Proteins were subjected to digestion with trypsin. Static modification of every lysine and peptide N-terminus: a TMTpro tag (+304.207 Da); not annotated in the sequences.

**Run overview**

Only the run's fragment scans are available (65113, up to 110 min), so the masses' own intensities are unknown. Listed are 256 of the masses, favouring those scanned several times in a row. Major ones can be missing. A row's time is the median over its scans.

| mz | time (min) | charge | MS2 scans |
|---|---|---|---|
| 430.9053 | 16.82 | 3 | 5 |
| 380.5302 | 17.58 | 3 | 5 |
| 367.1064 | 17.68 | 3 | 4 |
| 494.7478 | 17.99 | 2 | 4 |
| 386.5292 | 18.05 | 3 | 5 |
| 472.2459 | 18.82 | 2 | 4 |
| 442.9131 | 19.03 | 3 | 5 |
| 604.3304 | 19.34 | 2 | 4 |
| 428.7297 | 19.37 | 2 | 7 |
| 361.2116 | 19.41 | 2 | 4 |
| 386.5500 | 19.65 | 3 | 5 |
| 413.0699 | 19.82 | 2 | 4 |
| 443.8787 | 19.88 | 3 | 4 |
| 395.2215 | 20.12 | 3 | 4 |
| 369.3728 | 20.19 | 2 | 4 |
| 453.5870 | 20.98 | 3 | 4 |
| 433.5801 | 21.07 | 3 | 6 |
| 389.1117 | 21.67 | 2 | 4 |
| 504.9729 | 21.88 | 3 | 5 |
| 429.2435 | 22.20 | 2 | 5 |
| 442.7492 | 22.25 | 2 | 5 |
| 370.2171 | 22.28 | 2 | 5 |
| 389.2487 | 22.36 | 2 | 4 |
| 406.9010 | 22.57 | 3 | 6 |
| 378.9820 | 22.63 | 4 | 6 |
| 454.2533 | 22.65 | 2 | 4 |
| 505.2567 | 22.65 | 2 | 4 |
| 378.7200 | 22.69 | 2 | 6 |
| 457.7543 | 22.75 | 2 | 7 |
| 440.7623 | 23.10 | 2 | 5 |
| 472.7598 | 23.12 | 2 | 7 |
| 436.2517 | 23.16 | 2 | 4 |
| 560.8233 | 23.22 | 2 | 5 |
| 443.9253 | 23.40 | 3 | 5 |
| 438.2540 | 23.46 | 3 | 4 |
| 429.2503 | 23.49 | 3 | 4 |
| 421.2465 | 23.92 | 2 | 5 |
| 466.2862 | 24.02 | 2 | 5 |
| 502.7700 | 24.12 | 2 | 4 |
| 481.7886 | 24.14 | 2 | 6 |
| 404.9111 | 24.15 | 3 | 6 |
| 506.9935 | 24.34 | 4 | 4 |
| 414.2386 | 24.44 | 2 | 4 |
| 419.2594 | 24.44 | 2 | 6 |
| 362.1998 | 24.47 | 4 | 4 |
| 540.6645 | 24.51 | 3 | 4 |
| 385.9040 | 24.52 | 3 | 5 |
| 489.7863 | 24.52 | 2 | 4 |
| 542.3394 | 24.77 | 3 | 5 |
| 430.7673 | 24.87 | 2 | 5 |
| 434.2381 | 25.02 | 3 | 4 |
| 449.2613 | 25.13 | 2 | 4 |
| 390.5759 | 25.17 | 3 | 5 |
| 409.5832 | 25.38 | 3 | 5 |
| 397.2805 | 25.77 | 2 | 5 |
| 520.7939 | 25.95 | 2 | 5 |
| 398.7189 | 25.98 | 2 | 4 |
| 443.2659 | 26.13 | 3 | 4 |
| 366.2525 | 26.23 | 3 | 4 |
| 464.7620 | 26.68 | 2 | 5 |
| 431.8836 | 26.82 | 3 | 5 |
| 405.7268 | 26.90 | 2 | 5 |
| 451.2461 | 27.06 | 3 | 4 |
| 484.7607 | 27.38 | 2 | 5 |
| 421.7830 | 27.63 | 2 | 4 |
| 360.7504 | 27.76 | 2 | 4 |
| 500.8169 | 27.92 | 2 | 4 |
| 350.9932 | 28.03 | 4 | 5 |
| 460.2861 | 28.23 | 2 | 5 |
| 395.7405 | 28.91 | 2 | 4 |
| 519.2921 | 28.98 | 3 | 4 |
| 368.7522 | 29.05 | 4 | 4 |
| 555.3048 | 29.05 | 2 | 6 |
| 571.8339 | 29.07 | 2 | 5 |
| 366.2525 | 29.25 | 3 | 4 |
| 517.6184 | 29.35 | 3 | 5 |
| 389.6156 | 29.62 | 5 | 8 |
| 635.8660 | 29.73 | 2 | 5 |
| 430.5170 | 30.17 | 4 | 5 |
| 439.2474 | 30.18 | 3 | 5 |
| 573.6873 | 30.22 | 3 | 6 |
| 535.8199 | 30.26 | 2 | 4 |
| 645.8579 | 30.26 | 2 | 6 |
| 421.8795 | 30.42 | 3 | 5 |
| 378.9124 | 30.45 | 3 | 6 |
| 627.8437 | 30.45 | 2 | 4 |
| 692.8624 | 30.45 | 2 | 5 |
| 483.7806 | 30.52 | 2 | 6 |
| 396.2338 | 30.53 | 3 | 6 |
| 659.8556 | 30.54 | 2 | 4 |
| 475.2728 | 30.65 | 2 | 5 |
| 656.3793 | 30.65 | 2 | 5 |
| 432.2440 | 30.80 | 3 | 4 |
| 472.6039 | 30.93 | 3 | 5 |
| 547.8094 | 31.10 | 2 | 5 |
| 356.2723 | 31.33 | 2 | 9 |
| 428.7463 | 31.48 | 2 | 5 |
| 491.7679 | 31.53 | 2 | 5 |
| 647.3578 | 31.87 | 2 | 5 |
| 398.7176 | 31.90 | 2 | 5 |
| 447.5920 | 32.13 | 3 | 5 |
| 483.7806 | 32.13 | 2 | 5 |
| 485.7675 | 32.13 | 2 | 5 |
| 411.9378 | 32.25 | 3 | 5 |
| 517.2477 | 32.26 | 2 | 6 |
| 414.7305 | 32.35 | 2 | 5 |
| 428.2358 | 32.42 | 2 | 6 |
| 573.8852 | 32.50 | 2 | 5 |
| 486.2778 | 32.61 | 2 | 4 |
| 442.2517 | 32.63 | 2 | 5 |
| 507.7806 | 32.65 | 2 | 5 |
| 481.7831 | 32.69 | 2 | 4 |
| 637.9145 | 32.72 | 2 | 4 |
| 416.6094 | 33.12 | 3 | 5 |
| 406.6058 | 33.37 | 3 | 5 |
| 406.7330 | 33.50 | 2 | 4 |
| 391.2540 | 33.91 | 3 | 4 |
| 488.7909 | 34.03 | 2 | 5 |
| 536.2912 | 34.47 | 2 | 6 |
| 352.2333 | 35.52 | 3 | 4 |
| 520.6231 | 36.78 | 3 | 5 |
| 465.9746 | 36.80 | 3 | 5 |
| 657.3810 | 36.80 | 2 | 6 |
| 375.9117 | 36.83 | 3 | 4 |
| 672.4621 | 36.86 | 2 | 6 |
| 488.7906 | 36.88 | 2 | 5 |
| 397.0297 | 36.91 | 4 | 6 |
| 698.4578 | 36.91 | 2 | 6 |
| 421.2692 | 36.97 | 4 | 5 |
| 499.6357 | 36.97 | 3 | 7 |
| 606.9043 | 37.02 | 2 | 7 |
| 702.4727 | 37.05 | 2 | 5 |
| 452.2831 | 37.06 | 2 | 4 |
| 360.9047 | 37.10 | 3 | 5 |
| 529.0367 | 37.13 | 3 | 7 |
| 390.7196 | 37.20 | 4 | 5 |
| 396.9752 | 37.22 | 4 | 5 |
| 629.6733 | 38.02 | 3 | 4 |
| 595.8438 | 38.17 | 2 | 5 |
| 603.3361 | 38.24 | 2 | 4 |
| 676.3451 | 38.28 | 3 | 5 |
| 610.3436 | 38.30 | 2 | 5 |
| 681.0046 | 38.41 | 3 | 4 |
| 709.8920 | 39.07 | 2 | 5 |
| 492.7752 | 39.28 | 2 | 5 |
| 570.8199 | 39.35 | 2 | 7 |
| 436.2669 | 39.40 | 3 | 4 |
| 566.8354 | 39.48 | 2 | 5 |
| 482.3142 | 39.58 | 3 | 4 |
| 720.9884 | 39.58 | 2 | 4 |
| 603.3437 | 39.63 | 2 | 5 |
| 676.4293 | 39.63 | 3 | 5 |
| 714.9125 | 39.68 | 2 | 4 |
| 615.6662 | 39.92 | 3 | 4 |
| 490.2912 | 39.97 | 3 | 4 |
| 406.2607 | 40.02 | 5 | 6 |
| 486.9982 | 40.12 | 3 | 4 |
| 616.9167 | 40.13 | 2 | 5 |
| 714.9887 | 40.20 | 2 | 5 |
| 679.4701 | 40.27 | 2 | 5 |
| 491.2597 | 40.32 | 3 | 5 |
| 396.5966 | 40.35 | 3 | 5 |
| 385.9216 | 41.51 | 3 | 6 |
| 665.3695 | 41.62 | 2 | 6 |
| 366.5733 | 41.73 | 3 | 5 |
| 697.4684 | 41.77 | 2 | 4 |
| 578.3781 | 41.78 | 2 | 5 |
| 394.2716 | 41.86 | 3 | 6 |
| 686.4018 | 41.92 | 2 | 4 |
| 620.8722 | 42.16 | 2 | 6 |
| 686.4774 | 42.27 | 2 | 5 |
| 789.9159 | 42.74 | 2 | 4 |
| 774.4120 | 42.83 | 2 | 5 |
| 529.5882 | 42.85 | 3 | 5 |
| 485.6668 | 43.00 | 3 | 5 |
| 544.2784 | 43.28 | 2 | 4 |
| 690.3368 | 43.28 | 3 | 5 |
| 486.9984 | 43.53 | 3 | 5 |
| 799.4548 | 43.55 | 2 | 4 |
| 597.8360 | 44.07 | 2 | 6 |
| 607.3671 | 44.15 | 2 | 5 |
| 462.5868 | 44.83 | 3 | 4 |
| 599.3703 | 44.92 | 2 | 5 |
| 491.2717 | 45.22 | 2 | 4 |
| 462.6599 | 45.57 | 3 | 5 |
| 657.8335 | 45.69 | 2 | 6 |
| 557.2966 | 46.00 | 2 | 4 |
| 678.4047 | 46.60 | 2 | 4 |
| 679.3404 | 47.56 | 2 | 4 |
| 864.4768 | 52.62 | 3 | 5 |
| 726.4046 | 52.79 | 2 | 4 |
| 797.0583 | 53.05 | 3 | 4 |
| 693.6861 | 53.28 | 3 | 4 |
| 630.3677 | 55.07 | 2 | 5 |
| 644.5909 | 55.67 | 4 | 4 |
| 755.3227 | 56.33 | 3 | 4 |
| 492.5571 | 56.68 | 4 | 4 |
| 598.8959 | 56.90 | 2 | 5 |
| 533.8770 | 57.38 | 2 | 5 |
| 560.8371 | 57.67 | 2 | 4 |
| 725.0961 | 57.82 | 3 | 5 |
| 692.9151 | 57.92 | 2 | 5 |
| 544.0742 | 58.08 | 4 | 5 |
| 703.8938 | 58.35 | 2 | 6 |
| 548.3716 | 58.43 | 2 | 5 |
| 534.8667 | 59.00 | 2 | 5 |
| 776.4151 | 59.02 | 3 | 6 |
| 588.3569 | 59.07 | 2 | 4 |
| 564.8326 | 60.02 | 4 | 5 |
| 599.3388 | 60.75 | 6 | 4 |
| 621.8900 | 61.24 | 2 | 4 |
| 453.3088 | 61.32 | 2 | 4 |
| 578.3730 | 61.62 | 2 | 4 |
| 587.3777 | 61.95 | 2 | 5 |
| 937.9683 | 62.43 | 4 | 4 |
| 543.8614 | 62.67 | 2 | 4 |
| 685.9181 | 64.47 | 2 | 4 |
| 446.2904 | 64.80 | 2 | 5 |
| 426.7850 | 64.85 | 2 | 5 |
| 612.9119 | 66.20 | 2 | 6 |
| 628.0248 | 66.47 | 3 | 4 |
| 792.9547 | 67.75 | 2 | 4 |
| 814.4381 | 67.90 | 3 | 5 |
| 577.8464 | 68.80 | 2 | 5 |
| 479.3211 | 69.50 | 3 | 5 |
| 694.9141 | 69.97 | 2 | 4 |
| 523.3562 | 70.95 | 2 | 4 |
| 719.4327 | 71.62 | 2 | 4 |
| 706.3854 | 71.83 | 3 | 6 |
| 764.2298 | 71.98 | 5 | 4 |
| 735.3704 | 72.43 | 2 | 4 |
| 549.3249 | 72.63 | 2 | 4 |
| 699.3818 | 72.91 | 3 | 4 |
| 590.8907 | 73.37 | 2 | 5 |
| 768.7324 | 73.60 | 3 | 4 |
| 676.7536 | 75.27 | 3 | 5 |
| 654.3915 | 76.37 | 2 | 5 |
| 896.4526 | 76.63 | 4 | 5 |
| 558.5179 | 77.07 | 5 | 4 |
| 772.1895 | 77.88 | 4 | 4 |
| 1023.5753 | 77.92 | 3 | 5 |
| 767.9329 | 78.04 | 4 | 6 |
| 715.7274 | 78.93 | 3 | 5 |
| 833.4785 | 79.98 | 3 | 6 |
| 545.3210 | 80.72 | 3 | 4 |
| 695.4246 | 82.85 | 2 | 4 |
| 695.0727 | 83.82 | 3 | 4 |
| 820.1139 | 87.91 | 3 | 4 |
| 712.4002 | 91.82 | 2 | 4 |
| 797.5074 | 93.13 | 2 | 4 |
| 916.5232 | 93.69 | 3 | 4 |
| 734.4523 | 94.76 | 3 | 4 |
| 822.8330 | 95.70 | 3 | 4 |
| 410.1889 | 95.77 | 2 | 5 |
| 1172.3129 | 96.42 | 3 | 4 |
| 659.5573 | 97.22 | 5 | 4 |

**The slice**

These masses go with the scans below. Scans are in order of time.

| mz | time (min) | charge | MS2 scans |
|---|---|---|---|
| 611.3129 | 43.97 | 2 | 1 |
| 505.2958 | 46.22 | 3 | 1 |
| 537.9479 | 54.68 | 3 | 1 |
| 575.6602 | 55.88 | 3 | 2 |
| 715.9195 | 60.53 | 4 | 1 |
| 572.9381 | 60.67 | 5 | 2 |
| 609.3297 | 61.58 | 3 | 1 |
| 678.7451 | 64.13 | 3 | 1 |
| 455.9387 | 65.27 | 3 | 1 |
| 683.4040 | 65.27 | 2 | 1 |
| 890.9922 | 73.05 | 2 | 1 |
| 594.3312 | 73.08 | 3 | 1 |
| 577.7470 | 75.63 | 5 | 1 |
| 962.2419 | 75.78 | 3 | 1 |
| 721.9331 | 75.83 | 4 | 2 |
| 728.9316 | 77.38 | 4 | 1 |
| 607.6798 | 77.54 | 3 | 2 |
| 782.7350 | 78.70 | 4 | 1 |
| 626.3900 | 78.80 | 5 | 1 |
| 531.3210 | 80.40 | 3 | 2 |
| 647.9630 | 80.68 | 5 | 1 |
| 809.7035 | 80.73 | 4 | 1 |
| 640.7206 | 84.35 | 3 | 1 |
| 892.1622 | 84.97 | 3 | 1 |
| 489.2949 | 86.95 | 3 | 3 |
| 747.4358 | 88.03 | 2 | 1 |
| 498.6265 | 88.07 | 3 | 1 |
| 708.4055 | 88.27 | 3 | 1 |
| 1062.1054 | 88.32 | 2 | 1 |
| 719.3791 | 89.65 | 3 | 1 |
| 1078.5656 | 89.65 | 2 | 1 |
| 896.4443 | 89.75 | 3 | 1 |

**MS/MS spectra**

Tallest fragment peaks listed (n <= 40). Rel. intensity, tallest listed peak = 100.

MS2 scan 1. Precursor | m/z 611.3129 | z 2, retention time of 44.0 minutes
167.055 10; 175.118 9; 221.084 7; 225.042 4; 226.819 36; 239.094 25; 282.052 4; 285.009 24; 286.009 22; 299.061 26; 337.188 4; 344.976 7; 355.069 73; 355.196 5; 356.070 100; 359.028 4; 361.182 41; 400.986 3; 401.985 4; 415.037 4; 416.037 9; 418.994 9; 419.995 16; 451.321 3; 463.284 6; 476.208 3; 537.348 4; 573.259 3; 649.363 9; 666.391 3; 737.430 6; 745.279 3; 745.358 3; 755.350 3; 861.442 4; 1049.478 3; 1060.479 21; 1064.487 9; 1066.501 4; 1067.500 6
Assignments: y1 +R (175.118) | y3 +GE (361.182) | y4 +N[Deamidated] (476.208) | y5 +P (573.259) | b2 +GT (463.284) | b3 +W (649.363) | b5 +PN[Deamidated] (861.442)
Suggested sequence: GTWPN[Deamidated]GER
Posterior probability: 75%
Close rivals: something unlisted, 25%

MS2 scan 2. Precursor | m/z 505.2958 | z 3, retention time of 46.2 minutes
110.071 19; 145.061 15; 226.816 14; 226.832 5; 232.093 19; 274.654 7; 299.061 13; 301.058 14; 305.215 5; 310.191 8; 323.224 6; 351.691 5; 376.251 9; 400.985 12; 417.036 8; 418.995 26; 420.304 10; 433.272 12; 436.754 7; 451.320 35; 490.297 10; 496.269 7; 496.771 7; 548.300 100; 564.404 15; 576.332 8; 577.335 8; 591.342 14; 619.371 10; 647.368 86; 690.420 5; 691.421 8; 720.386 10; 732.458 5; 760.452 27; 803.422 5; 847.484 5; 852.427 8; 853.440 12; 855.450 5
Assignments: y1 +K (451.320) | y2 +L (564.404) | b1 +A (376.251) | b2 +N (490.297) | b3 +T (591.342) | b4 +E (720.386) | b5-H2O (803.422) | whole tag (305.215)
Suggested sequence: ANTETELK
Posterior probability: 99%

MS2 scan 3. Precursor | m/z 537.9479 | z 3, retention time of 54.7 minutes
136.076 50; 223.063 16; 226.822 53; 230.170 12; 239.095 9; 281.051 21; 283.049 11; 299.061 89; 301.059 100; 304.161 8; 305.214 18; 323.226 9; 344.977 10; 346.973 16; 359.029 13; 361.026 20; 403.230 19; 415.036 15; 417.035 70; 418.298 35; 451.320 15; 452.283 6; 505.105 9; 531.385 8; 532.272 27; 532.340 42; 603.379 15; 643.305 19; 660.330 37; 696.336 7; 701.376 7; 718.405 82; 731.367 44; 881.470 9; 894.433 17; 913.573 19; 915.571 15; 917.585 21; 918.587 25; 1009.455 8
Assignments: y2 +ER (304.161) | y3 +V (403.230) | y4 +E (532.272) | y5 +Q (660.330) | y6 +A (731.367) | y7 +Y (894.433) | y8 +D (1009.455) | b1 +L (418.298) | b2 +N (532.340) | b3 +A (603.379) | b4 +D (718.405) | b5 +Y (881.470) | y5-NH3 (643.305) | b4-NH3 (701.376) | imm Y (136.076) | whole tag (305.214)
Suggested sequence: LNADYAQEVER
Posterior probability: 99%

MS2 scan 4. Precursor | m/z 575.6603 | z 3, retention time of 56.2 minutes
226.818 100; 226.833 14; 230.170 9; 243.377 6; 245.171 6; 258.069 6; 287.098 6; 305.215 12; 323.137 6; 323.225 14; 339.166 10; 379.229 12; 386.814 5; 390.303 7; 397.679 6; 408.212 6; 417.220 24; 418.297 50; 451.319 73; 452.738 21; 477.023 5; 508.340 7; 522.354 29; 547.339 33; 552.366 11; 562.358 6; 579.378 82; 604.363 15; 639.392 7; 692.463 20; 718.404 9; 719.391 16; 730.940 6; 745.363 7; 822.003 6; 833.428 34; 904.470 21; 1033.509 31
Assignments: y1 +K (451.319) | y2 +A (522.354) | y3 +G (579.378) | y4 +L (692.463) | b1 +L (418.297) | b2 +E (547.339) | b3 +G (604.363) | b4 +N (718.404) | b5 +N[Deamidated] (833.428) | b6 +A (904.470) | b7 +E (1033.509) | a1 (390.303) | int. GNN[Deamidated] (287.098) | whole tag (305.215)
Suggested sequence: LEGNN[Deamidated]AELGAK
Posterior probability: 50%
Close rivals: LEGN[Deamidated]NAELGAK, 50%
Too few site-determining ions to place the modification firmly.

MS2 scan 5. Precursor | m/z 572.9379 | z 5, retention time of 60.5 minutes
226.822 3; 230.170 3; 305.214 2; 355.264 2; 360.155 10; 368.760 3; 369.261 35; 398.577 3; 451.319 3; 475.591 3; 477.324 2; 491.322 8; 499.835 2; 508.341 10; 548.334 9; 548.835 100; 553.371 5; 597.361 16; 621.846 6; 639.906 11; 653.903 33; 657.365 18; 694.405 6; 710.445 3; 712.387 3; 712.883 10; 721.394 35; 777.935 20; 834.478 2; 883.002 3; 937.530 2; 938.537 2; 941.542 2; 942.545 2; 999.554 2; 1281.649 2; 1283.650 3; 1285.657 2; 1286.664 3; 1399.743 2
Assignments: y1 +K (451.319) | y2 +G (508.341) | y4 +GE (694.405) | y7 +PHA (999.554) | y9²⁺ +SR (621.846) | y10²⁺ +A (657.365) | y11²⁺ +Q (721.394) | y12²⁺ +I (777.935) | y13²⁺ +L (834.478) | y14²⁺ +P (883.002) | b1²⁺ +K (369.261) | b3²⁺ +PF (491.322) | b4²⁺ +D (548.835) | b5²⁺ +P (597.361) | b6²⁺ +L (653.903) | b7²⁺ +I (710.445) | y11-H2O²⁺ (712.387) | y11-NH3²⁺ (712.883) | int. PFD (360.155) | whole tag (305.214)
Suggested sequence: KPFDPLIQASRPHAGEGK
Posterior probability: 99%

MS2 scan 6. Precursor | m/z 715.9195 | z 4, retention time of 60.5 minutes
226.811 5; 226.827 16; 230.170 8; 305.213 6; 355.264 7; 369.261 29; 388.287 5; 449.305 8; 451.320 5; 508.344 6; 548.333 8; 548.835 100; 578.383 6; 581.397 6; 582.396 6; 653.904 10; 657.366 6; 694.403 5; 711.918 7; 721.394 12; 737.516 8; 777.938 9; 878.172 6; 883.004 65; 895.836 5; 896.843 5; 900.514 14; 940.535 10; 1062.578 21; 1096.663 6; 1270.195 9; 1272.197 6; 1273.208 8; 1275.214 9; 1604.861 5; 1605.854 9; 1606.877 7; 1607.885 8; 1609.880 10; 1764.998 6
Same neutral mass as scan 5, in a different charge state and at about the same time. The peaks in common include that scan's b6²⁺, y1, y2, y4, y10²⁺, y11²⁺, y12²⁺ and y14²⁺.
Assignments: y1 +K (451.320) | y2 +G (508.344) | y4 +GE (694.403) | y10²⁺ (657.366) | y11²⁺ +Q (721.394) | y12²⁺ +I (777.938) | y14 +PL (1764.998) | y14²⁺ (883.004) | y17²⁺ +PFD (1062.578) | b1 +K (737.516) | b1²⁺ (369.261) | b4 +PFD (1096.663) | b4²⁺ (548.835) | b6²⁺ +PL (653.904) | whole tag (305.213)
Suggested sequence: KPFDPLIQASRPHAGEGK
Posterior probability: 99%

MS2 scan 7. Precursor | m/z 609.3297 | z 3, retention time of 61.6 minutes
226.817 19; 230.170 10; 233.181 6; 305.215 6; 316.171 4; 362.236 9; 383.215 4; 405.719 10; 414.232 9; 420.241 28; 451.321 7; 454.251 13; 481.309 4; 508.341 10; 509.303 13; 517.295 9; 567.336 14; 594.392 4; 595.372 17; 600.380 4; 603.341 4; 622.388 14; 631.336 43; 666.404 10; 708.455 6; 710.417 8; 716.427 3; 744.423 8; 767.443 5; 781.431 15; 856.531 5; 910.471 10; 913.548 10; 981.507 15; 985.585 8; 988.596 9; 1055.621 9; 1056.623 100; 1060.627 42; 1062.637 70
Assignments: y3 +HAR (383.215) | y4 +A (454.251) | y5 +I (567.336) | y6 +V (666.404) | y7 +D (781.431) | y8 +E (910.471) | y9 +A (981.507) | b1 +D (420.241) | b2 +P (517.295) | b3 +N (631.336) | b4 +L (744.423) | a3 (603.341) | a4 (716.427) | whole tag (305.215)
Suggested sequence: DPNLTAEDVIAHAR
Posterior probability: 99%

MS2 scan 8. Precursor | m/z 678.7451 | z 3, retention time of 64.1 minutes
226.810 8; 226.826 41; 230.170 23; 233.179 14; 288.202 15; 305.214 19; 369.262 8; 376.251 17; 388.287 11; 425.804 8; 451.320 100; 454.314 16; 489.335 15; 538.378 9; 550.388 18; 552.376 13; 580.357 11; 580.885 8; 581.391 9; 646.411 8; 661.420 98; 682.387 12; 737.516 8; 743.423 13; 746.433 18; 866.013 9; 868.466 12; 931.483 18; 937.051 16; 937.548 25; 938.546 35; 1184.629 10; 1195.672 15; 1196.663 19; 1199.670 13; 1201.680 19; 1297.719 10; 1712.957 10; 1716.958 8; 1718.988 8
Assignments: y1 +K (451.320) | y2 +E (580.357) | y3 +Y (743.423) | y5 +GM (931.483) | y8 +GPV (1184.629) | y9 +L (1297.719) | b1 +K (737.516) | b1²⁺ (369.262) | b2²⁺ +L (425.804) | b3²⁺ +G (454.314) | b5²⁺ +PV (552.376) | b6²⁺ +G (580.885) | b7²⁺ +M (646.411) | whole tag (305.214) | b6²⁺+i (581.391)
Suggested sequence: KLGPVGMYEK
Posterior probability: 99%

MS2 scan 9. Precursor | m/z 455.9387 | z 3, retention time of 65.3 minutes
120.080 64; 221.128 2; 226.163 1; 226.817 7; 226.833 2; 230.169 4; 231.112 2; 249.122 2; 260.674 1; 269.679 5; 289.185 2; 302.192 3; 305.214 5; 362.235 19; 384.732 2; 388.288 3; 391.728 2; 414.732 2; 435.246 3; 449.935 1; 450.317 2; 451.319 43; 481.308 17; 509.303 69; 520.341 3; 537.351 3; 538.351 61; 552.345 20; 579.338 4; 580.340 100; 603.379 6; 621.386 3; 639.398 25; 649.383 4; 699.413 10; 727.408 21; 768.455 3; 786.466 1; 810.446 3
Assignments: y1 +K (451.319) | y1²⁺ (226.163) | y2 +S (538.351) | y2²⁺ (269.679) | y3 +T (639.398) | y4 +F (786.466) | b1 +G (362.235) | b2 +F (509.303) | b3 +A (580.340) | b4 +F (727.408) | y2-H2O (520.341) | y2-H2O²⁺ (260.674) | y3-H2O (621.386) | y4-H2O (768.455) | y4-H2O²⁺ (384.732) | b5-H2O (810.446) | a2 (481.308) | a3 (552.345) | a4 (699.413) | prec-H2O³⁺ (449.935) | int. FT-CO (221.128) | int. FT-H2O (231.112) | int. FT (249.122) | imm F (120.080) | whole tag (305.214)
Suggested sequence: GFAFTSK
Posterior probability: 99%

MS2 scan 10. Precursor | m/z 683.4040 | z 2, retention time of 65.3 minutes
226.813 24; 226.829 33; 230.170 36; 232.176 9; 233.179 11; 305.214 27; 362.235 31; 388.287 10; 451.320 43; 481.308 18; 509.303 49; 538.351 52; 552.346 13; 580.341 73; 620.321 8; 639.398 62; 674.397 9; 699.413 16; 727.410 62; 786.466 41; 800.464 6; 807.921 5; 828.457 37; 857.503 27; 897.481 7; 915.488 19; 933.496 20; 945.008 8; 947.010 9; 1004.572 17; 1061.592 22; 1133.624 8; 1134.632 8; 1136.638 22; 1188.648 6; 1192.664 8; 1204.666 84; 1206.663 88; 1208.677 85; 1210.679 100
The same neutral mass as scan 9, at another charge and at about the same time. The peaks in common include scan 9's b1, b2, b3, b4, y1, y2, y3 and y4.
Assignments: y1 +K (451.320) | y2 +S (538.351) | y3 +T (639.398) | y4 +F (786.466) | y5 +A (857.503) | y6 +F (1004.572) | b1 +G (362.235) | b2 +F (509.303) | b3 +A (580.341) | b4 +F (727.410) | b5 +T (828.457) | b6 +S (915.488) | b6-H2O (897.481) | a2 (481.308) | a3 (552.346) | a4 (699.413) | a5 (800.464) | prec-H2O²⁺ (674.397) | whole tag (305.214)
Suggested sequence: GFAFTSK
Posterior probability: 99%

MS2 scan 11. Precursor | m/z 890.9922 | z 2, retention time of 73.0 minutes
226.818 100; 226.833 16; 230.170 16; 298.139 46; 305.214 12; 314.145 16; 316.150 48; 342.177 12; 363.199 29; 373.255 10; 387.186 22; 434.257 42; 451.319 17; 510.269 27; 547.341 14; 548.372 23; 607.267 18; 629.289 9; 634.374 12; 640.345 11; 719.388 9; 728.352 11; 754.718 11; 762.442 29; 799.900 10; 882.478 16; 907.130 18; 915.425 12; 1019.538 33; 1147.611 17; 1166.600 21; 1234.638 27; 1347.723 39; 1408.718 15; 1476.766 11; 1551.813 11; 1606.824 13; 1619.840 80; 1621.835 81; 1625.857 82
Assignments: y3 +VVR (373.255) | y9 (1147.611) | y10 +S (1234.638) | y11 +L (1347.723) | b1 +E (434.257) | b2 +L (547.341) | b3 +S (634.374) | b6 +QQE (1019.538) | b7 +F (1166.600) | b9 +IE (1408.718) | prec-NH3²⁺ (882.478) | whole tag (305.214)
Suggested sequence: ELSQQEFIEVVR
Posterior probability: 99%

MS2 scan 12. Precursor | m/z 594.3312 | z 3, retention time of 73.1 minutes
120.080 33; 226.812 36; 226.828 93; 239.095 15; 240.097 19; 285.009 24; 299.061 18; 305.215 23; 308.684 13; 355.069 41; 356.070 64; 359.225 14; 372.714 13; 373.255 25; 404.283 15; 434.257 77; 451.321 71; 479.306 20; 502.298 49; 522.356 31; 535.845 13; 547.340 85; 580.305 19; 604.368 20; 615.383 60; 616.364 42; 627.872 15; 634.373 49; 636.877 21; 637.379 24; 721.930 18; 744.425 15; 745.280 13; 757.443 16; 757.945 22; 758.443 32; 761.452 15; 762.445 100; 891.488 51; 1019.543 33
Same neutral mass as scan 11, in a different charge state and at about the same time. The peaks in common include that scan's b1, b2, b3 and y3.
Assignments: y3 +VVR (373.255) | y4 +E (502.298) | y5 +I (615.383) | y7 +EF (891.488) | b1 +E (434.257) | b2 +L (547.340) | b3 +S (634.373) | b3-H2O (616.364) | b4-H2O (744.425) | imm F (120.080) | whole tag (305.215)
Suggested sequence: ELSQQEFIEVVR
Posterior probability: 99%

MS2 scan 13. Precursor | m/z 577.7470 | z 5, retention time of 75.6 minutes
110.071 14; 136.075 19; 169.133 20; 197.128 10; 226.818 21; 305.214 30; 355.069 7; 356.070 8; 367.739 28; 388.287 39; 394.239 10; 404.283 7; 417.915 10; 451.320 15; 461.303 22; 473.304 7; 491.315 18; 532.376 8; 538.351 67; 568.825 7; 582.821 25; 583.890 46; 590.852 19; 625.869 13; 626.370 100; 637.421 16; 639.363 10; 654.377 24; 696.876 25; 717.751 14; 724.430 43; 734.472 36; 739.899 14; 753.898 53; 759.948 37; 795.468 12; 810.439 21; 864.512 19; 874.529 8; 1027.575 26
Assignments: y1 +K (451.320) | y2 +S (538.351) | y3 +V (637.421) | y4 +P (734.472) | y4²⁺ (367.739) | y5²⁺ +K (583.890) | b1 +V (404.283) | b2 +S (491.315) | b3 +Y (654.377) | b5 +PI (864.512) | b6 +Y (1027.575) | b7²⁺ +H (582.821) | b8²⁺ +I (639.363) | b9²⁺ +D (696.876) | b10²⁺ +N (753.898) | b11²⁺ +I (810.439) | b13³⁺ +VK (717.751) | b2-H2O (473.304) | int. PV-CO (169.133) | int. PV (197.128) | int. VK (532.376) | imm H (110.071) | imm Y (136.075) | whole tag (305.214)
Suggested sequence: VSYPIYHIDNIVKPVSK
Posterior probability: 99%

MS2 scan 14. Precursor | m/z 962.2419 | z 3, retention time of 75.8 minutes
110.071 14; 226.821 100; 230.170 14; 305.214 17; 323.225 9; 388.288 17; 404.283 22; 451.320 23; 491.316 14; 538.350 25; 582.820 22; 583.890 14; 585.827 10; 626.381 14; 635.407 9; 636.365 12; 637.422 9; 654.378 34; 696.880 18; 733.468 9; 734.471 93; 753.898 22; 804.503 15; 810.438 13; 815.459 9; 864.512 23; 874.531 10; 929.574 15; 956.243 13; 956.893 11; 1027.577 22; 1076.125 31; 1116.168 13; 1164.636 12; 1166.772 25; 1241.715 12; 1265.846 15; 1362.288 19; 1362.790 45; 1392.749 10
The same neutral mass as scan 13, at another charge and at about the same time. Shared peaks include that scan's b9²⁺, b10²⁺, b11²⁺, y1, y2, y3, y4 and y5²⁺.
Assignments: y1 +K (451.320) | y2 +S (538.350) | y3 +V (637.422) | y4 +P (734.471) | y5 +K (1166.772) | y5²⁺ (583.890) | y6 +V (1265.846) | y9²⁺ +DNI (804.503) | y11²⁺ +HI (929.574) | y14²⁺ +PIY (1116.168) | b1 +V (404.283) | b2 +S (491.316) | b3 +Y (654.378) | b5 +PI (864.512) | b6 +Y (1027.577) | b7 +H (1164.636) | b7²⁺ (582.820) | b9 +ID (1392.749) | b9²⁺ (696.880) | b10²⁺ +N (753.898) | b11²⁺ +I (810.438) | b13²⁺ +VK (1076.125) | b3-H2O (636.365) | a3 (626.381) | prec-H2O³⁺ (956.243) | imm H (110.071) | whole tag (305.214)
Suggested sequence: VSYPIYHIDNIVKPVSK
Posterior probability: 99%

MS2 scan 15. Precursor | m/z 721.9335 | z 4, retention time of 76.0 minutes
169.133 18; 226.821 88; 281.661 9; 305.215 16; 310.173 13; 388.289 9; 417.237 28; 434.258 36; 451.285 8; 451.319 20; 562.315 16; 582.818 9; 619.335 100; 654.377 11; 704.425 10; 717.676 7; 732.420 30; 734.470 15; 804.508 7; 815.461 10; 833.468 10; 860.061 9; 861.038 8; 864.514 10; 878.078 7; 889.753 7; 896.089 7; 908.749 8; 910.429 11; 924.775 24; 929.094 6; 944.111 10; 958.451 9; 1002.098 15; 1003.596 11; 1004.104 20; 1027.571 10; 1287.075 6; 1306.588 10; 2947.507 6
Same neutral mass as scan 14, at another charge and at about the same time. Recurring here: that scan's b3, b5, b6, b7²⁺, y1, y4 and y9²⁺.
Assignments: y1 +K (451.319) | y4 +PVS (734.470) | y9²⁺ (804.508) | y10²⁺ +I (861.038) | b3 +VSY (654.377) | b5 +PI (864.514) | b6 +Y (1027.571) | b7²⁺ +H (582.818) | y12-H2O²⁺ (1002.098) | prec-NH3⁴⁺ (717.676) | whole tag (305.215)
Suggested sequence: VSYPIYHIDNIVKPVSK
Posterior probability: 90%

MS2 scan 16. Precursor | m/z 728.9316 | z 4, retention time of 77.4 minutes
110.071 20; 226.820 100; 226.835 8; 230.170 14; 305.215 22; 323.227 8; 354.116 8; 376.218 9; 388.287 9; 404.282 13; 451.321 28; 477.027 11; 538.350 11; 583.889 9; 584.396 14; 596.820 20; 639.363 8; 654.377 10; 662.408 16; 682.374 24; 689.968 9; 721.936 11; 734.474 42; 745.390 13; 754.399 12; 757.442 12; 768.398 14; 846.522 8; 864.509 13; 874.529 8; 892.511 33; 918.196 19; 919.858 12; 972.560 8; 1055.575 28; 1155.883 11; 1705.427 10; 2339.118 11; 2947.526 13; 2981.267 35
Relative to scan 15, this peptide measures about 27.99 Da heavier. Shared peaks include that scan's y1 and y4. Shifted by that mass, divided by the ion's charge: that scan's b3 to 682.374, b5 to 892.511, b6 to 1055.575, b7²⁺ to 596.820.
Assignments: y1 +K (451.321) | y2 +S (538.350) | y4 +PV (734.474) | y5²⁺ +K (583.889) | y7²⁺ +IV (689.968) | b1 +V (404.282) | b3 +S[Formyl]Y (682.374) | b5 +PI (892.511) | b6 +Y (1055.575) | b7²⁺ +H (596.820) | a3 (654.377) | imm H (110.071) | whole tag (305.215)
Suggested sequence: VS[Formyl]YPIYHIDNIVKPVSK
Posterior probability: 75%
Close rivals: something unlisted, 25%

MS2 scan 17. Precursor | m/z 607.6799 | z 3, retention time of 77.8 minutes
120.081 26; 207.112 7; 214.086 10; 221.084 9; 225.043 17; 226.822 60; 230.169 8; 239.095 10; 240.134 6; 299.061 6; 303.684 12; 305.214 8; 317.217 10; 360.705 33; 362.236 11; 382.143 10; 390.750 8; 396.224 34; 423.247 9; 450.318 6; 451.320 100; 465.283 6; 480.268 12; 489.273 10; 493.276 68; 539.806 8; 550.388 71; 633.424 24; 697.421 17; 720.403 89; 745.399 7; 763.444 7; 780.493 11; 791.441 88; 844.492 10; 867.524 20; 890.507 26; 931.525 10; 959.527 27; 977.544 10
Assignments: y1 +K (451.320) | y2 +V (550.388) | y3 +M[Oxidation] (697.421) | y4 +F (844.492) | y5 +S (931.525) | b1 +G (362.236) | b2 +M (493.276) | b4 +IN (720.403) | b5 +A (791.441) | b6 +V (890.507) | b7 +S (977.544) | y3-CH4SO (633.424) | y4-CH4SO (780.493) | y5-CH4SO (867.524) | b7-H2O (959.527) | a2 (465.283) | a5 (763.444) | int. SFM[Oxidation] (382.143) | imm F (120.081) | whole tag (305.214)
Suggested sequence: GMINAVSFM[Oxidation]VK
Posterior probability: 99%

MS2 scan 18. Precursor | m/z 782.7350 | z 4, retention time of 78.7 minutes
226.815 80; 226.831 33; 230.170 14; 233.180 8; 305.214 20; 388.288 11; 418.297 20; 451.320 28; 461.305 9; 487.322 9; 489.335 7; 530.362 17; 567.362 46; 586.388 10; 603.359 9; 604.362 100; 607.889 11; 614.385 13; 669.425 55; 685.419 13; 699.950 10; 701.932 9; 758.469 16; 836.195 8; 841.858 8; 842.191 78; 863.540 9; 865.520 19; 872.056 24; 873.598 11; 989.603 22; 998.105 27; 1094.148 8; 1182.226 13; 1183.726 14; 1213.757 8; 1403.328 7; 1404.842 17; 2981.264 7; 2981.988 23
Assignments: y1 +K (451.320) | y2 +Y (614.385) | y3 +A (685.419) | y5²⁺ +KP (607.889) | y7²⁺ +LA (699.950) | y10²⁺ +LVD (863.540) | y13²⁺ +PTA (998.105) | y15³⁺ +PK (842.191) | b1 +L (418.297) | b2 +A (489.335) | b3 +D (604.362) | b5²⁺ +PK (567.362) | b8²⁺ +PTA (701.932) | b9²⁺ +L (758.469) | b11²⁺ +VD (865.520) | y13-NH3²⁺ (989.603) | int. PK (530.362) | whole tag (305.214)
Suggested sequence: LADPKPTALVDLAKPAYK
Posterior probability: 99%

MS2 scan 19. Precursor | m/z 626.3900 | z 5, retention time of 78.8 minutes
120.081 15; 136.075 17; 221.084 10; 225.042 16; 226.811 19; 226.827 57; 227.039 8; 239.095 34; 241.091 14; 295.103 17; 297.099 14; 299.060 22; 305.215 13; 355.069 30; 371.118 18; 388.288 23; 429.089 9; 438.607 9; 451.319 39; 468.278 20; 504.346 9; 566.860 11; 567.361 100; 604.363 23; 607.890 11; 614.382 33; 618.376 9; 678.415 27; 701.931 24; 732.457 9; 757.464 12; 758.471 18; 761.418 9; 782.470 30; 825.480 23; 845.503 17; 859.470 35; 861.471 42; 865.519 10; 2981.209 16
The same neutral mass as scan 18, at another charge and at about the same time. Recurring here: that scan's b3, b5²⁺, b8²⁺, b9²⁺, b11²⁺, y1, y2 and y5²⁺.
Assignments: y1 +K (451.319) | y2 +Y (614.382) | y4 +PA (782.470) | y5²⁺ +K (607.890) | y8²⁺ +DLA (757.464) | b3 +LAD (604.363) | b5²⁺ +PK (567.361) | b8²⁺ +PTA (701.931) | b9²⁺ +L (758.471) | b11²⁺ +VD (865.519) | int. DLAK (732.457) | imm Y (136.075) | whole tag (305.215)
Suggested sequence: LADPKPTALVDLAKPAYK
Posterior probability: 99%

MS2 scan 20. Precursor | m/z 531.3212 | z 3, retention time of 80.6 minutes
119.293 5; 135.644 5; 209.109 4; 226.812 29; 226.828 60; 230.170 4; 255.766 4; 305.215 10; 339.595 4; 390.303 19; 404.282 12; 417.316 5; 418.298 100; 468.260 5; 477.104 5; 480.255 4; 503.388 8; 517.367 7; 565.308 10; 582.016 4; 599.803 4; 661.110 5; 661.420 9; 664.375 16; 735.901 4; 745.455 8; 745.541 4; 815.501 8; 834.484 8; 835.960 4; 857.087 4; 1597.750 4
Assignments: y4 (565.308) | y5 +V (664.375) | y7 +GL (834.484) | b1 +V (404.282) | b2 +L (517.367) | b4 +SG (661.420) | b6 +PG (815.501) | whole tag (305.215)
Suggested sequence: VLSGPGLVNLYR
Posterior probability: 99%

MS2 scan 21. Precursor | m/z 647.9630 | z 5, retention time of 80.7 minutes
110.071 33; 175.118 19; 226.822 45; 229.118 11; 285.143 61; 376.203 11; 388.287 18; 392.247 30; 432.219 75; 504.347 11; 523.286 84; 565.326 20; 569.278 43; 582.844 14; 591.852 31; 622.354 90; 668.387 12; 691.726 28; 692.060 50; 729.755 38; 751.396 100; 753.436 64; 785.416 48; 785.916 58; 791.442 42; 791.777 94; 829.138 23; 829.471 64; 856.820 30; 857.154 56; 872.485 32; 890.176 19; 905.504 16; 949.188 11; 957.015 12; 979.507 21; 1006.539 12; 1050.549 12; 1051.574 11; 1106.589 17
Assignments: y1 +R (175.118) | y4 +GAE (432.219) | y5 +H (569.278) | y5²⁺ (285.143) | y10 (1006.539) | y14²⁺ (785.416) | y16³⁺ +AK (691.726) | y19³⁺ +DAL (791.442) | y20³⁺ +L (829.138) | b1 +S (392.247) | b2 +M (523.286) | b3 +V (622.354) | b4 +E (751.396) | b6 +LD (979.507) | b7 +A (1050.549) | b18³⁺ (856.820) | int. VE (229.118) | int. AK (504.347) | imm H (110.071) | y16³⁺+i (692.060) | y14²⁺+i (785.916) | y19³⁺+i (791.777) | y20³⁺+i (829.471) | b18³⁺+i (857.154)
Suggested sequence: SMVELDALAKPYRFPLAGVHGAER
Posterior probability: 99%

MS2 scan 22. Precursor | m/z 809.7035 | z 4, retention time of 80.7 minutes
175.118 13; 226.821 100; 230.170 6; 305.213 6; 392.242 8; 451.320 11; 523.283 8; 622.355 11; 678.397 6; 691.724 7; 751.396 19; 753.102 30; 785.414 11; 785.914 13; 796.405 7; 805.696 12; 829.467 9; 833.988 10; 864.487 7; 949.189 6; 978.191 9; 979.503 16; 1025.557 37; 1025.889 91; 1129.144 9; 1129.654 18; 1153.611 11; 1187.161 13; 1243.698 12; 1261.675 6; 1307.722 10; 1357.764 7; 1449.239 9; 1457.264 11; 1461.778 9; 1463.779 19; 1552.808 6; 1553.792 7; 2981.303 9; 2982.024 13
Same neutral mass as scan 21, at another charge and at about the same time. Recurring here: scan 21's b1, b2, b3, b4, b6, y1, y14²⁺ and y16³⁺.
Assignments: y1 +R (175.118) | y8 (796.405) | y11 +FPL (1153.611) | y14²⁺ +PYR (785.414) | y16³⁺ +AK (691.724) | y18²⁺ +AL (1129.144) | y18³⁺ (753.102) | y21²⁺ +ELD (1307.722) | b1 +S (392.242) | b2 +M (523.283) | b3 +V (622.355) | b4 +E (751.396) | b5 +L (864.487) | b6 +D (979.503) | b10²⁺ (833.988) | y14-NH3 (1552.808) | whole tag (305.213) | y14²⁺+i (785.914) | y18²⁺+i (1129.654)
Suggested sequence: SMVELDALAKPYRFPLAGVHGAER
Posterior probability: 90%

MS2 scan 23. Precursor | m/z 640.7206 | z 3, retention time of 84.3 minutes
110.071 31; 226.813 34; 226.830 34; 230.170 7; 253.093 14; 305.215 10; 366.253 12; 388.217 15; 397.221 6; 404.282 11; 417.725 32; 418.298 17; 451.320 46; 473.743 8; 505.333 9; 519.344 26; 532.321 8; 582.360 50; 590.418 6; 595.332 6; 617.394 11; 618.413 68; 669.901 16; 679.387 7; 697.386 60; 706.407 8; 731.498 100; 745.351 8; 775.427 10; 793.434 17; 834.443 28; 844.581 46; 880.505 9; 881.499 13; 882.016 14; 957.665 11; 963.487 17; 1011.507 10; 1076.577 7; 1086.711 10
Assignments: y1 +K (451.320) | y2 +M (582.360) | y3 +D (697.386) | y4 +H (834.443) | y4²⁺ (417.725) | y5 +E (963.487) | y6 +I (1076.577) | y7²⁺ +L (595.332) | b1 +L (418.298) | b2 +T (519.344) | b3 +V (618.413) | b4 +L (731.498) | b5 +L (844.581) | b6 +I (957.665) | b7 +E (1086.711) | b9²⁺ +HD (669.901) | a3 (590.418) | int. HD (253.093) | imm H (110.071) | whole tag (305.215)
Suggested sequence: LTVLLIEHDMK
Posterior probability: 99%

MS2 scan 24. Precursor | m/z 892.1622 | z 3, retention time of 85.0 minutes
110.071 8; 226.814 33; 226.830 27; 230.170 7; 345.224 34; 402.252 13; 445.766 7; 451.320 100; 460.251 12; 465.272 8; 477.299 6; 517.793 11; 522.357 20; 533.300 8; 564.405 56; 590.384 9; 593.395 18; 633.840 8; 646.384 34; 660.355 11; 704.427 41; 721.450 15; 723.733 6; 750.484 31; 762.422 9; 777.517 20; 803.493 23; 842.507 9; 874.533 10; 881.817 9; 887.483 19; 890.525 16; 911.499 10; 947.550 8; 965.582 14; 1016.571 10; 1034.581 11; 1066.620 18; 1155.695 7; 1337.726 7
Assignments: y1 +K (451.320) | y2 +L (564.405) | y3 +W (750.484) | y5 +SQ (965.582) | y6 +T (1066.620) | b2 +TA (477.299) | b3 +L (590.384) | b4 +N (704.427) | b5 +V (803.493) | b6 +S (890.525) | b7 +G (947.550) | b8 +S (1034.581) | b8-H2O (1016.571)
Suggested sequence: TALNVSGSMTAGTLTSQWLK
Posterior probability: 99%

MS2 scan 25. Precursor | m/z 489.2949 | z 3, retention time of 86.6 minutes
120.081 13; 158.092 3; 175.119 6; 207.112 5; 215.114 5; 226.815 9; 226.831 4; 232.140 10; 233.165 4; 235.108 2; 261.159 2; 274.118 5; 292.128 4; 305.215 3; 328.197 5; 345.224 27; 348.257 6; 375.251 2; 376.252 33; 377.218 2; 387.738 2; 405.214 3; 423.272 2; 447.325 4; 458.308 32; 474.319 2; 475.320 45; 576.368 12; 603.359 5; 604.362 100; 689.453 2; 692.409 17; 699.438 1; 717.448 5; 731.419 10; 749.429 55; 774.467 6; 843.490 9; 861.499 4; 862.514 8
Assignments: y1 +R (175.119) | y2 +G (232.140) | y3 +L (345.224) | y4 +L (458.308) | y6 +SF (692.409) | y7 +G (749.429) | y8 +I (862.514) | b1 +A (376.252) | b2 +V (475.320) | b3 +E (604.362) | b4 +I (717.448) | b5 +G (774.467) | b6 +S (861.499) | y1-NH3 (158.092) | y2-NH3 (215.114) | y3-NH3 (328.197) | y7-H2O (731.419) | b4-H2O (699.438) | b6-H2O (843.490) | a1 (348.257) | a2 (447.325) | a3 (576.368) | a4 (689.453) | int. SF-CO (207.112) | int. FL-CO (233.165) | int. SF (235.108) | int. FL (261.159) | int. GSF-H2O (274.118) | int. GSF (292.128) | int. IGSF (405.214) | imm F (120.081) | whole tag (305.215)
Suggested sequence: AVEIGSFLLGR
Posterior probability: 99%

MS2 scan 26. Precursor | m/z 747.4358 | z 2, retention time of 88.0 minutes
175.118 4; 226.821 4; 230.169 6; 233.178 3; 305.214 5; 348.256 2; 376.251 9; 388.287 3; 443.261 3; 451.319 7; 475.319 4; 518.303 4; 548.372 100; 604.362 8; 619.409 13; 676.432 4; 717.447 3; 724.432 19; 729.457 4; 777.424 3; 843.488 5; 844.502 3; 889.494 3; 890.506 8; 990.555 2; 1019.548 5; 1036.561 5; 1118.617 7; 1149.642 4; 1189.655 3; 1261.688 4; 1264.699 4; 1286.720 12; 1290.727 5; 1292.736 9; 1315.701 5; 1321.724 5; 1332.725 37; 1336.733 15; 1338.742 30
Compared with scan 25, the neutral mass is about 27.99 Da heavier. Shared peaks include scan 25's b1, b2, b3, b4 and y1. Moved by the same mass: scan 25's b6 to 889.494, y7 to 777.424, y8 to 890.506.
Assignments: y1 +R (175.118) | y7 (777.424) | y8 +I (890.506) | y9 +E (1019.548) | y10 +V (1118.617) | b1 +A (376.251) | b2 +V (475.319) | b3 +E (604.362) | b4 +I (717.447) | b6 +GS[Formyl] (889.494) | b7 +F (1036.561) | b8 +L (1149.642) | a1 (348.256) | whole tag (305.214)
Suggested sequence: AVEIGS[Formyl]FLLGR
Posterior probability: 85%
Close rivals: something unlisted, 15%

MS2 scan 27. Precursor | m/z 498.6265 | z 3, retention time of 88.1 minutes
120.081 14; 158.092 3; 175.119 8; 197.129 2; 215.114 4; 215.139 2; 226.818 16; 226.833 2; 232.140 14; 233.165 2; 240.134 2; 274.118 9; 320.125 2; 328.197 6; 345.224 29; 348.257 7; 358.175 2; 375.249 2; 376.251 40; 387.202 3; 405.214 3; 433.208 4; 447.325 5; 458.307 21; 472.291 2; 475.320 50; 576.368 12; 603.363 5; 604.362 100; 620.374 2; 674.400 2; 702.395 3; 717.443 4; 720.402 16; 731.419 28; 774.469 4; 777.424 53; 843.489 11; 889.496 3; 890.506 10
Same neutral mass as scan 26, in a different charge state and at about the same time. The peaks in common include that scan's b1, b2, b3, b4, b6, y1, y7 and y8.
Assignments: y1 +R (175.119) | y2 +G (232.140) | y3 +L (345.224) | y4 +L (458.307) | y6 +S[Formyl]F (720.402) | y7 +G (777.424) | y8 +I (890.506) | b1 +A (376.251) | b2 +V (475.320) | b3 +E (604.362) | b4 +I (717.443) | b5 +G (774.469) | b6 +S[Formyl] (889.496) | y1-NH3 (158.092) | y2-NH3 (215.114) | y3-NH3 (328.197) | y6-H2O (702.395) | a1 (348.257) | a2 (447.325) | a3 (576.368) | int. GS[Formyl]F (320.125) | int. IGS[Formyl]F (433.208) | imm F (120.081)
Suggested sequence: AVEIGS[Formyl]FLLGR
Posterior probability: 85%
Close rivals: something unlisted, 15%

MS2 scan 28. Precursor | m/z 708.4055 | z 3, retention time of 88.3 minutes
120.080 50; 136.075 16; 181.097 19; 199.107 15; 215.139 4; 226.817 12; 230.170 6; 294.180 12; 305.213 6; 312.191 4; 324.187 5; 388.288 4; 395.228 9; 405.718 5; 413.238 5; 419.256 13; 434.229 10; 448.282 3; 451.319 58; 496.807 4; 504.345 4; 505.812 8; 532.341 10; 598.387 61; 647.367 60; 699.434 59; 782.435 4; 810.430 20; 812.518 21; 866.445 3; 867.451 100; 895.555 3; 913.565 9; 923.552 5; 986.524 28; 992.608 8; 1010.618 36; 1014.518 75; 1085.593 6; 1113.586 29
Assignments: y1 +K (451.319) | y2 +F (598.387) | y3 +T (699.434) | y4 +L (812.518) | y5 +T (913.565) | y6 +P (1010.618) | y6²⁺ (505.812) | b1 +N (419.256) | b2 +L (532.341) | b3 +D (647.367) | b4 +Y (810.430) | b5 +G (867.451) | b6 +F (1014.518) | b7 +V (1113.586) | y5-H2O (895.555) | y5-H2O²⁺ (448.282) | y6-H2O (992.608) | y6-H2O²⁺ (496.807) | a2 (504.345) | a4 (782.435) | a6 (986.524) | a7 (1085.593) | int. PT-H2O (181.097) | int. PT (199.107) | int. TL (215.139) | int. PTL-H2O (294.180) | int. PTL (312.191) | int. PTLT (413.238) | imm F (120.080) | imm Y (136.075) | whole tag (305.213)
Suggested sequence: NLDYGFVPTLTFK
Posterior probability: 99%

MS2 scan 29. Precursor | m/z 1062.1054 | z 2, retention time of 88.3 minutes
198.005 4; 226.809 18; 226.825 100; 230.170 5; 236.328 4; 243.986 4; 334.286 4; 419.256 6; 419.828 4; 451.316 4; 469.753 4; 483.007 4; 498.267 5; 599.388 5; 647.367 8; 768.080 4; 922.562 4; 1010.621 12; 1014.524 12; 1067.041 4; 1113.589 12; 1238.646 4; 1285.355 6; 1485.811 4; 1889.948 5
The same neutral mass as scan 28, at another charge and at about the same time. The peaks in common include that scan's b1, b3, b6, b7, y1 and y6.
Assignments: y1 +K (451.316) | y6 (1010.621) | b1 +N (419.256) | b3 +LD (647.367) | b6 +YGF (1014.524) | b7 +V (1113.589)
Suggested sequence: NLDYGFVPTLTFK
Posterior probability: 90%

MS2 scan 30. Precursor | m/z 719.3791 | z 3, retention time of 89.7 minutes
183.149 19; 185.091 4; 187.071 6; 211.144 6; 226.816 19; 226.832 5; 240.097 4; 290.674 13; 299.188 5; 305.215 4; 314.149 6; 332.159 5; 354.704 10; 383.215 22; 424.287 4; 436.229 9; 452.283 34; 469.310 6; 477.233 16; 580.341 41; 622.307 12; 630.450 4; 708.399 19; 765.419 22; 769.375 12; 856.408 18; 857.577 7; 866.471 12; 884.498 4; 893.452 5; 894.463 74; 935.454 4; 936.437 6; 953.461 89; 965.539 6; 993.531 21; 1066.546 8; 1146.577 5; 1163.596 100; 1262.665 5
Assignments: y4 (436.229) | y5 +W (622.307) | y6 +F (769.375) | y7 +S (856.408) | y8 +P (953.461) | y8²⁺ (477.233) | y9 +L (1066.546) | y10 +P (1163.596) | y11 +V (1262.665) | b1 +F (452.283) | b2 +Q (580.341) | b3 +Q (708.399) | b4 +G (765.419) | b5 +E (894.463) | b6 +V (993.531) | y8-H2O (935.454) | y8-NH3 (936.437) | y10-NH3 (1146.577) | a1 (424.287) | a5 (866.471) | a6 (965.539) | int. PL-CO (183.149) | int. PS (185.091) | int. GE (187.071) | int. PL (211.144) | int. PSF-H2O (314.149) | int. PSF (332.159) | whole tag (305.215)
Suggested sequence: FQQGEVPLPSFWGGFR
Posterior probability: 99%

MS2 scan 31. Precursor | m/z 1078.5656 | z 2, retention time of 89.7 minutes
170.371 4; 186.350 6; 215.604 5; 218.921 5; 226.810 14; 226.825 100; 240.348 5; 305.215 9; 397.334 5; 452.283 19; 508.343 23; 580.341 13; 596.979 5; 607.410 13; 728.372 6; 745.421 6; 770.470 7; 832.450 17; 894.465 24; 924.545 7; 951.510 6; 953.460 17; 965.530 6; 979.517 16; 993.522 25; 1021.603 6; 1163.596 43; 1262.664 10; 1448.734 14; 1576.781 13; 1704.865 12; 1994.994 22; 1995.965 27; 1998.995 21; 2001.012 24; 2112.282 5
The same neutral mass as scan 30, in a different charge state and at about the same time. Shared peaks include scan 30's b1, b2, b5, b6, y8, y10 and y11.
Assignments: y8 (953.460) | y10 +PL (1163.596) | y11 +V (1262.664) | y13 +GE (1448.734) | y14 +Q (1576.781) | y15 +Q (1704.865) | b1 +F (452.283) | b2 +Q (580.341) | b5 +QGE (894.465) | b6 +V (993.522) | a6 (965.530) | int. PLPSFW (728.372) | whole tag (305.215)
Suggested sequence: FQQGEVPLPSFWGGFR
Posterior probability: 90%

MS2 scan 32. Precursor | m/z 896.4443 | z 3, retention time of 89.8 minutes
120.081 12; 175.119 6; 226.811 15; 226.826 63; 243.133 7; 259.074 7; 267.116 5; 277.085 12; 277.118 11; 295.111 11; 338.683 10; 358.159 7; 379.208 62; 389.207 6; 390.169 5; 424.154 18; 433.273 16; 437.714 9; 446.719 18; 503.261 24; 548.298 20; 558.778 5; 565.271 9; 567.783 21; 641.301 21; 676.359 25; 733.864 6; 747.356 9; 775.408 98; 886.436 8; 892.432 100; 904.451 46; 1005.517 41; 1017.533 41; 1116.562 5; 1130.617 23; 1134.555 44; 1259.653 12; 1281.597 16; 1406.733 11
Assignments: y1 +R (175.119) | y3 +GF (379.208) | y5 +AD (565.271) | y7 +PI (775.408) | y8 +E (904.451) | y9 +L (1017.533) | y10 +L (1130.617) | y11 +E (1259.653) | y12 +F (1406.733) | b1 +Q (433.273) | b2 +D (548.298) | b3 +Q (676.359) | b5 +TD (892.432) | b6 +I (1005.517) | b7 +E (1134.555) | b8 +M[Oxidation] (1281.597) | y8-H2O (886.436) | int. IE (243.133) | int. EM[Oxidation]-H2O (259.074) | int. M[Oxidation]F-CO (267.116) | int. EM[Oxidation] (277.085) | int. FE (277.118) | int. M[Oxidation]F (295.111) | int. DIE (358.159) | int. IEM[Oxidation] (390.169) | int. EM[Oxidation]F (424.154) | imm F (120.081)
Suggested sequence: QDQTDIEM[Oxidation]FELLEPIADGFR
Posterior probability: 99%

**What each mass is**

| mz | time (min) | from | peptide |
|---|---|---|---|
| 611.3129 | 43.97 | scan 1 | GTWPN[Deamidated]GER (uncertain) |
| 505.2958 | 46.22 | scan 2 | ANTETELK |
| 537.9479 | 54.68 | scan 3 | LNADYAQEVER |
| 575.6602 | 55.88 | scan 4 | LEGNN[Deamidated]AELGAK (site uncertain) |
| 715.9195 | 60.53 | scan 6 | KPFDPLIQASRPHAGEGK |
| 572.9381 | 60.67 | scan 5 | KPFDPLIQASRPHAGEGK |
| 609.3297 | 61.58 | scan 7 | DPNLTAEDVIAHAR |
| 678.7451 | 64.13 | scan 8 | KLGPVGMYEK |
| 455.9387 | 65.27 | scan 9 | GFAFTSK |
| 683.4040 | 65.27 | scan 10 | GFAFTSK |
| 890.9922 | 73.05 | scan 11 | ELSQQEFIEVVR |
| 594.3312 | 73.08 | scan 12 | ELSQQEFIEVVR |
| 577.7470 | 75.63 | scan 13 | VSYPIYHIDNIVKPVSK |
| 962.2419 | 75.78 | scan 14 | VSYPIYHIDNIVKPVSK |
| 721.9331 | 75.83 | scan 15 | VSYPIYHIDNIVKPVSK |
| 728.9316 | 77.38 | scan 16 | VS[Formyl]YPIYHIDNIVKPVSK (uncertain) |
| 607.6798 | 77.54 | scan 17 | GMINAVSFM[Oxidation]VK |
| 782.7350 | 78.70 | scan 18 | LADPKPTALVDLAKPAYK |
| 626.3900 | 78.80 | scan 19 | LADPKPTALVDLAKPAYK |
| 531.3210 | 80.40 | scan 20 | VLSGPGLVNLYR |
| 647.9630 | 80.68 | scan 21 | SMVELDALAKPYRFPLAGVHGAER |
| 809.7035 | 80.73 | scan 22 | SMVELDALAKPYRFPLAGVHGAER |
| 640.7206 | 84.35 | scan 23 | LTVLLIEHDMK |
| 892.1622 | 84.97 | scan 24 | TALNVSGSMTAGTLTSQWLK |
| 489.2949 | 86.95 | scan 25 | AVEIGSFLLGR |
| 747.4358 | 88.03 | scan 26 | AVEIGS[Formyl]FLLGR |
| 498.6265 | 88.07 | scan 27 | AVEIGS[Formyl]FLLGR |
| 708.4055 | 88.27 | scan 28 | NLDYGFVPTLTFK |
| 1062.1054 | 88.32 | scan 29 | NLDYGFVPTLTFK |
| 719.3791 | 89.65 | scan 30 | FQQGEVPLPSFWGGFR |
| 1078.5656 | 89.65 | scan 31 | FQQGEVPLPSFWGGFR |
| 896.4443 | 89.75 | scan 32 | QDQTDIEM[Oxidation]FELLEPIADGFR |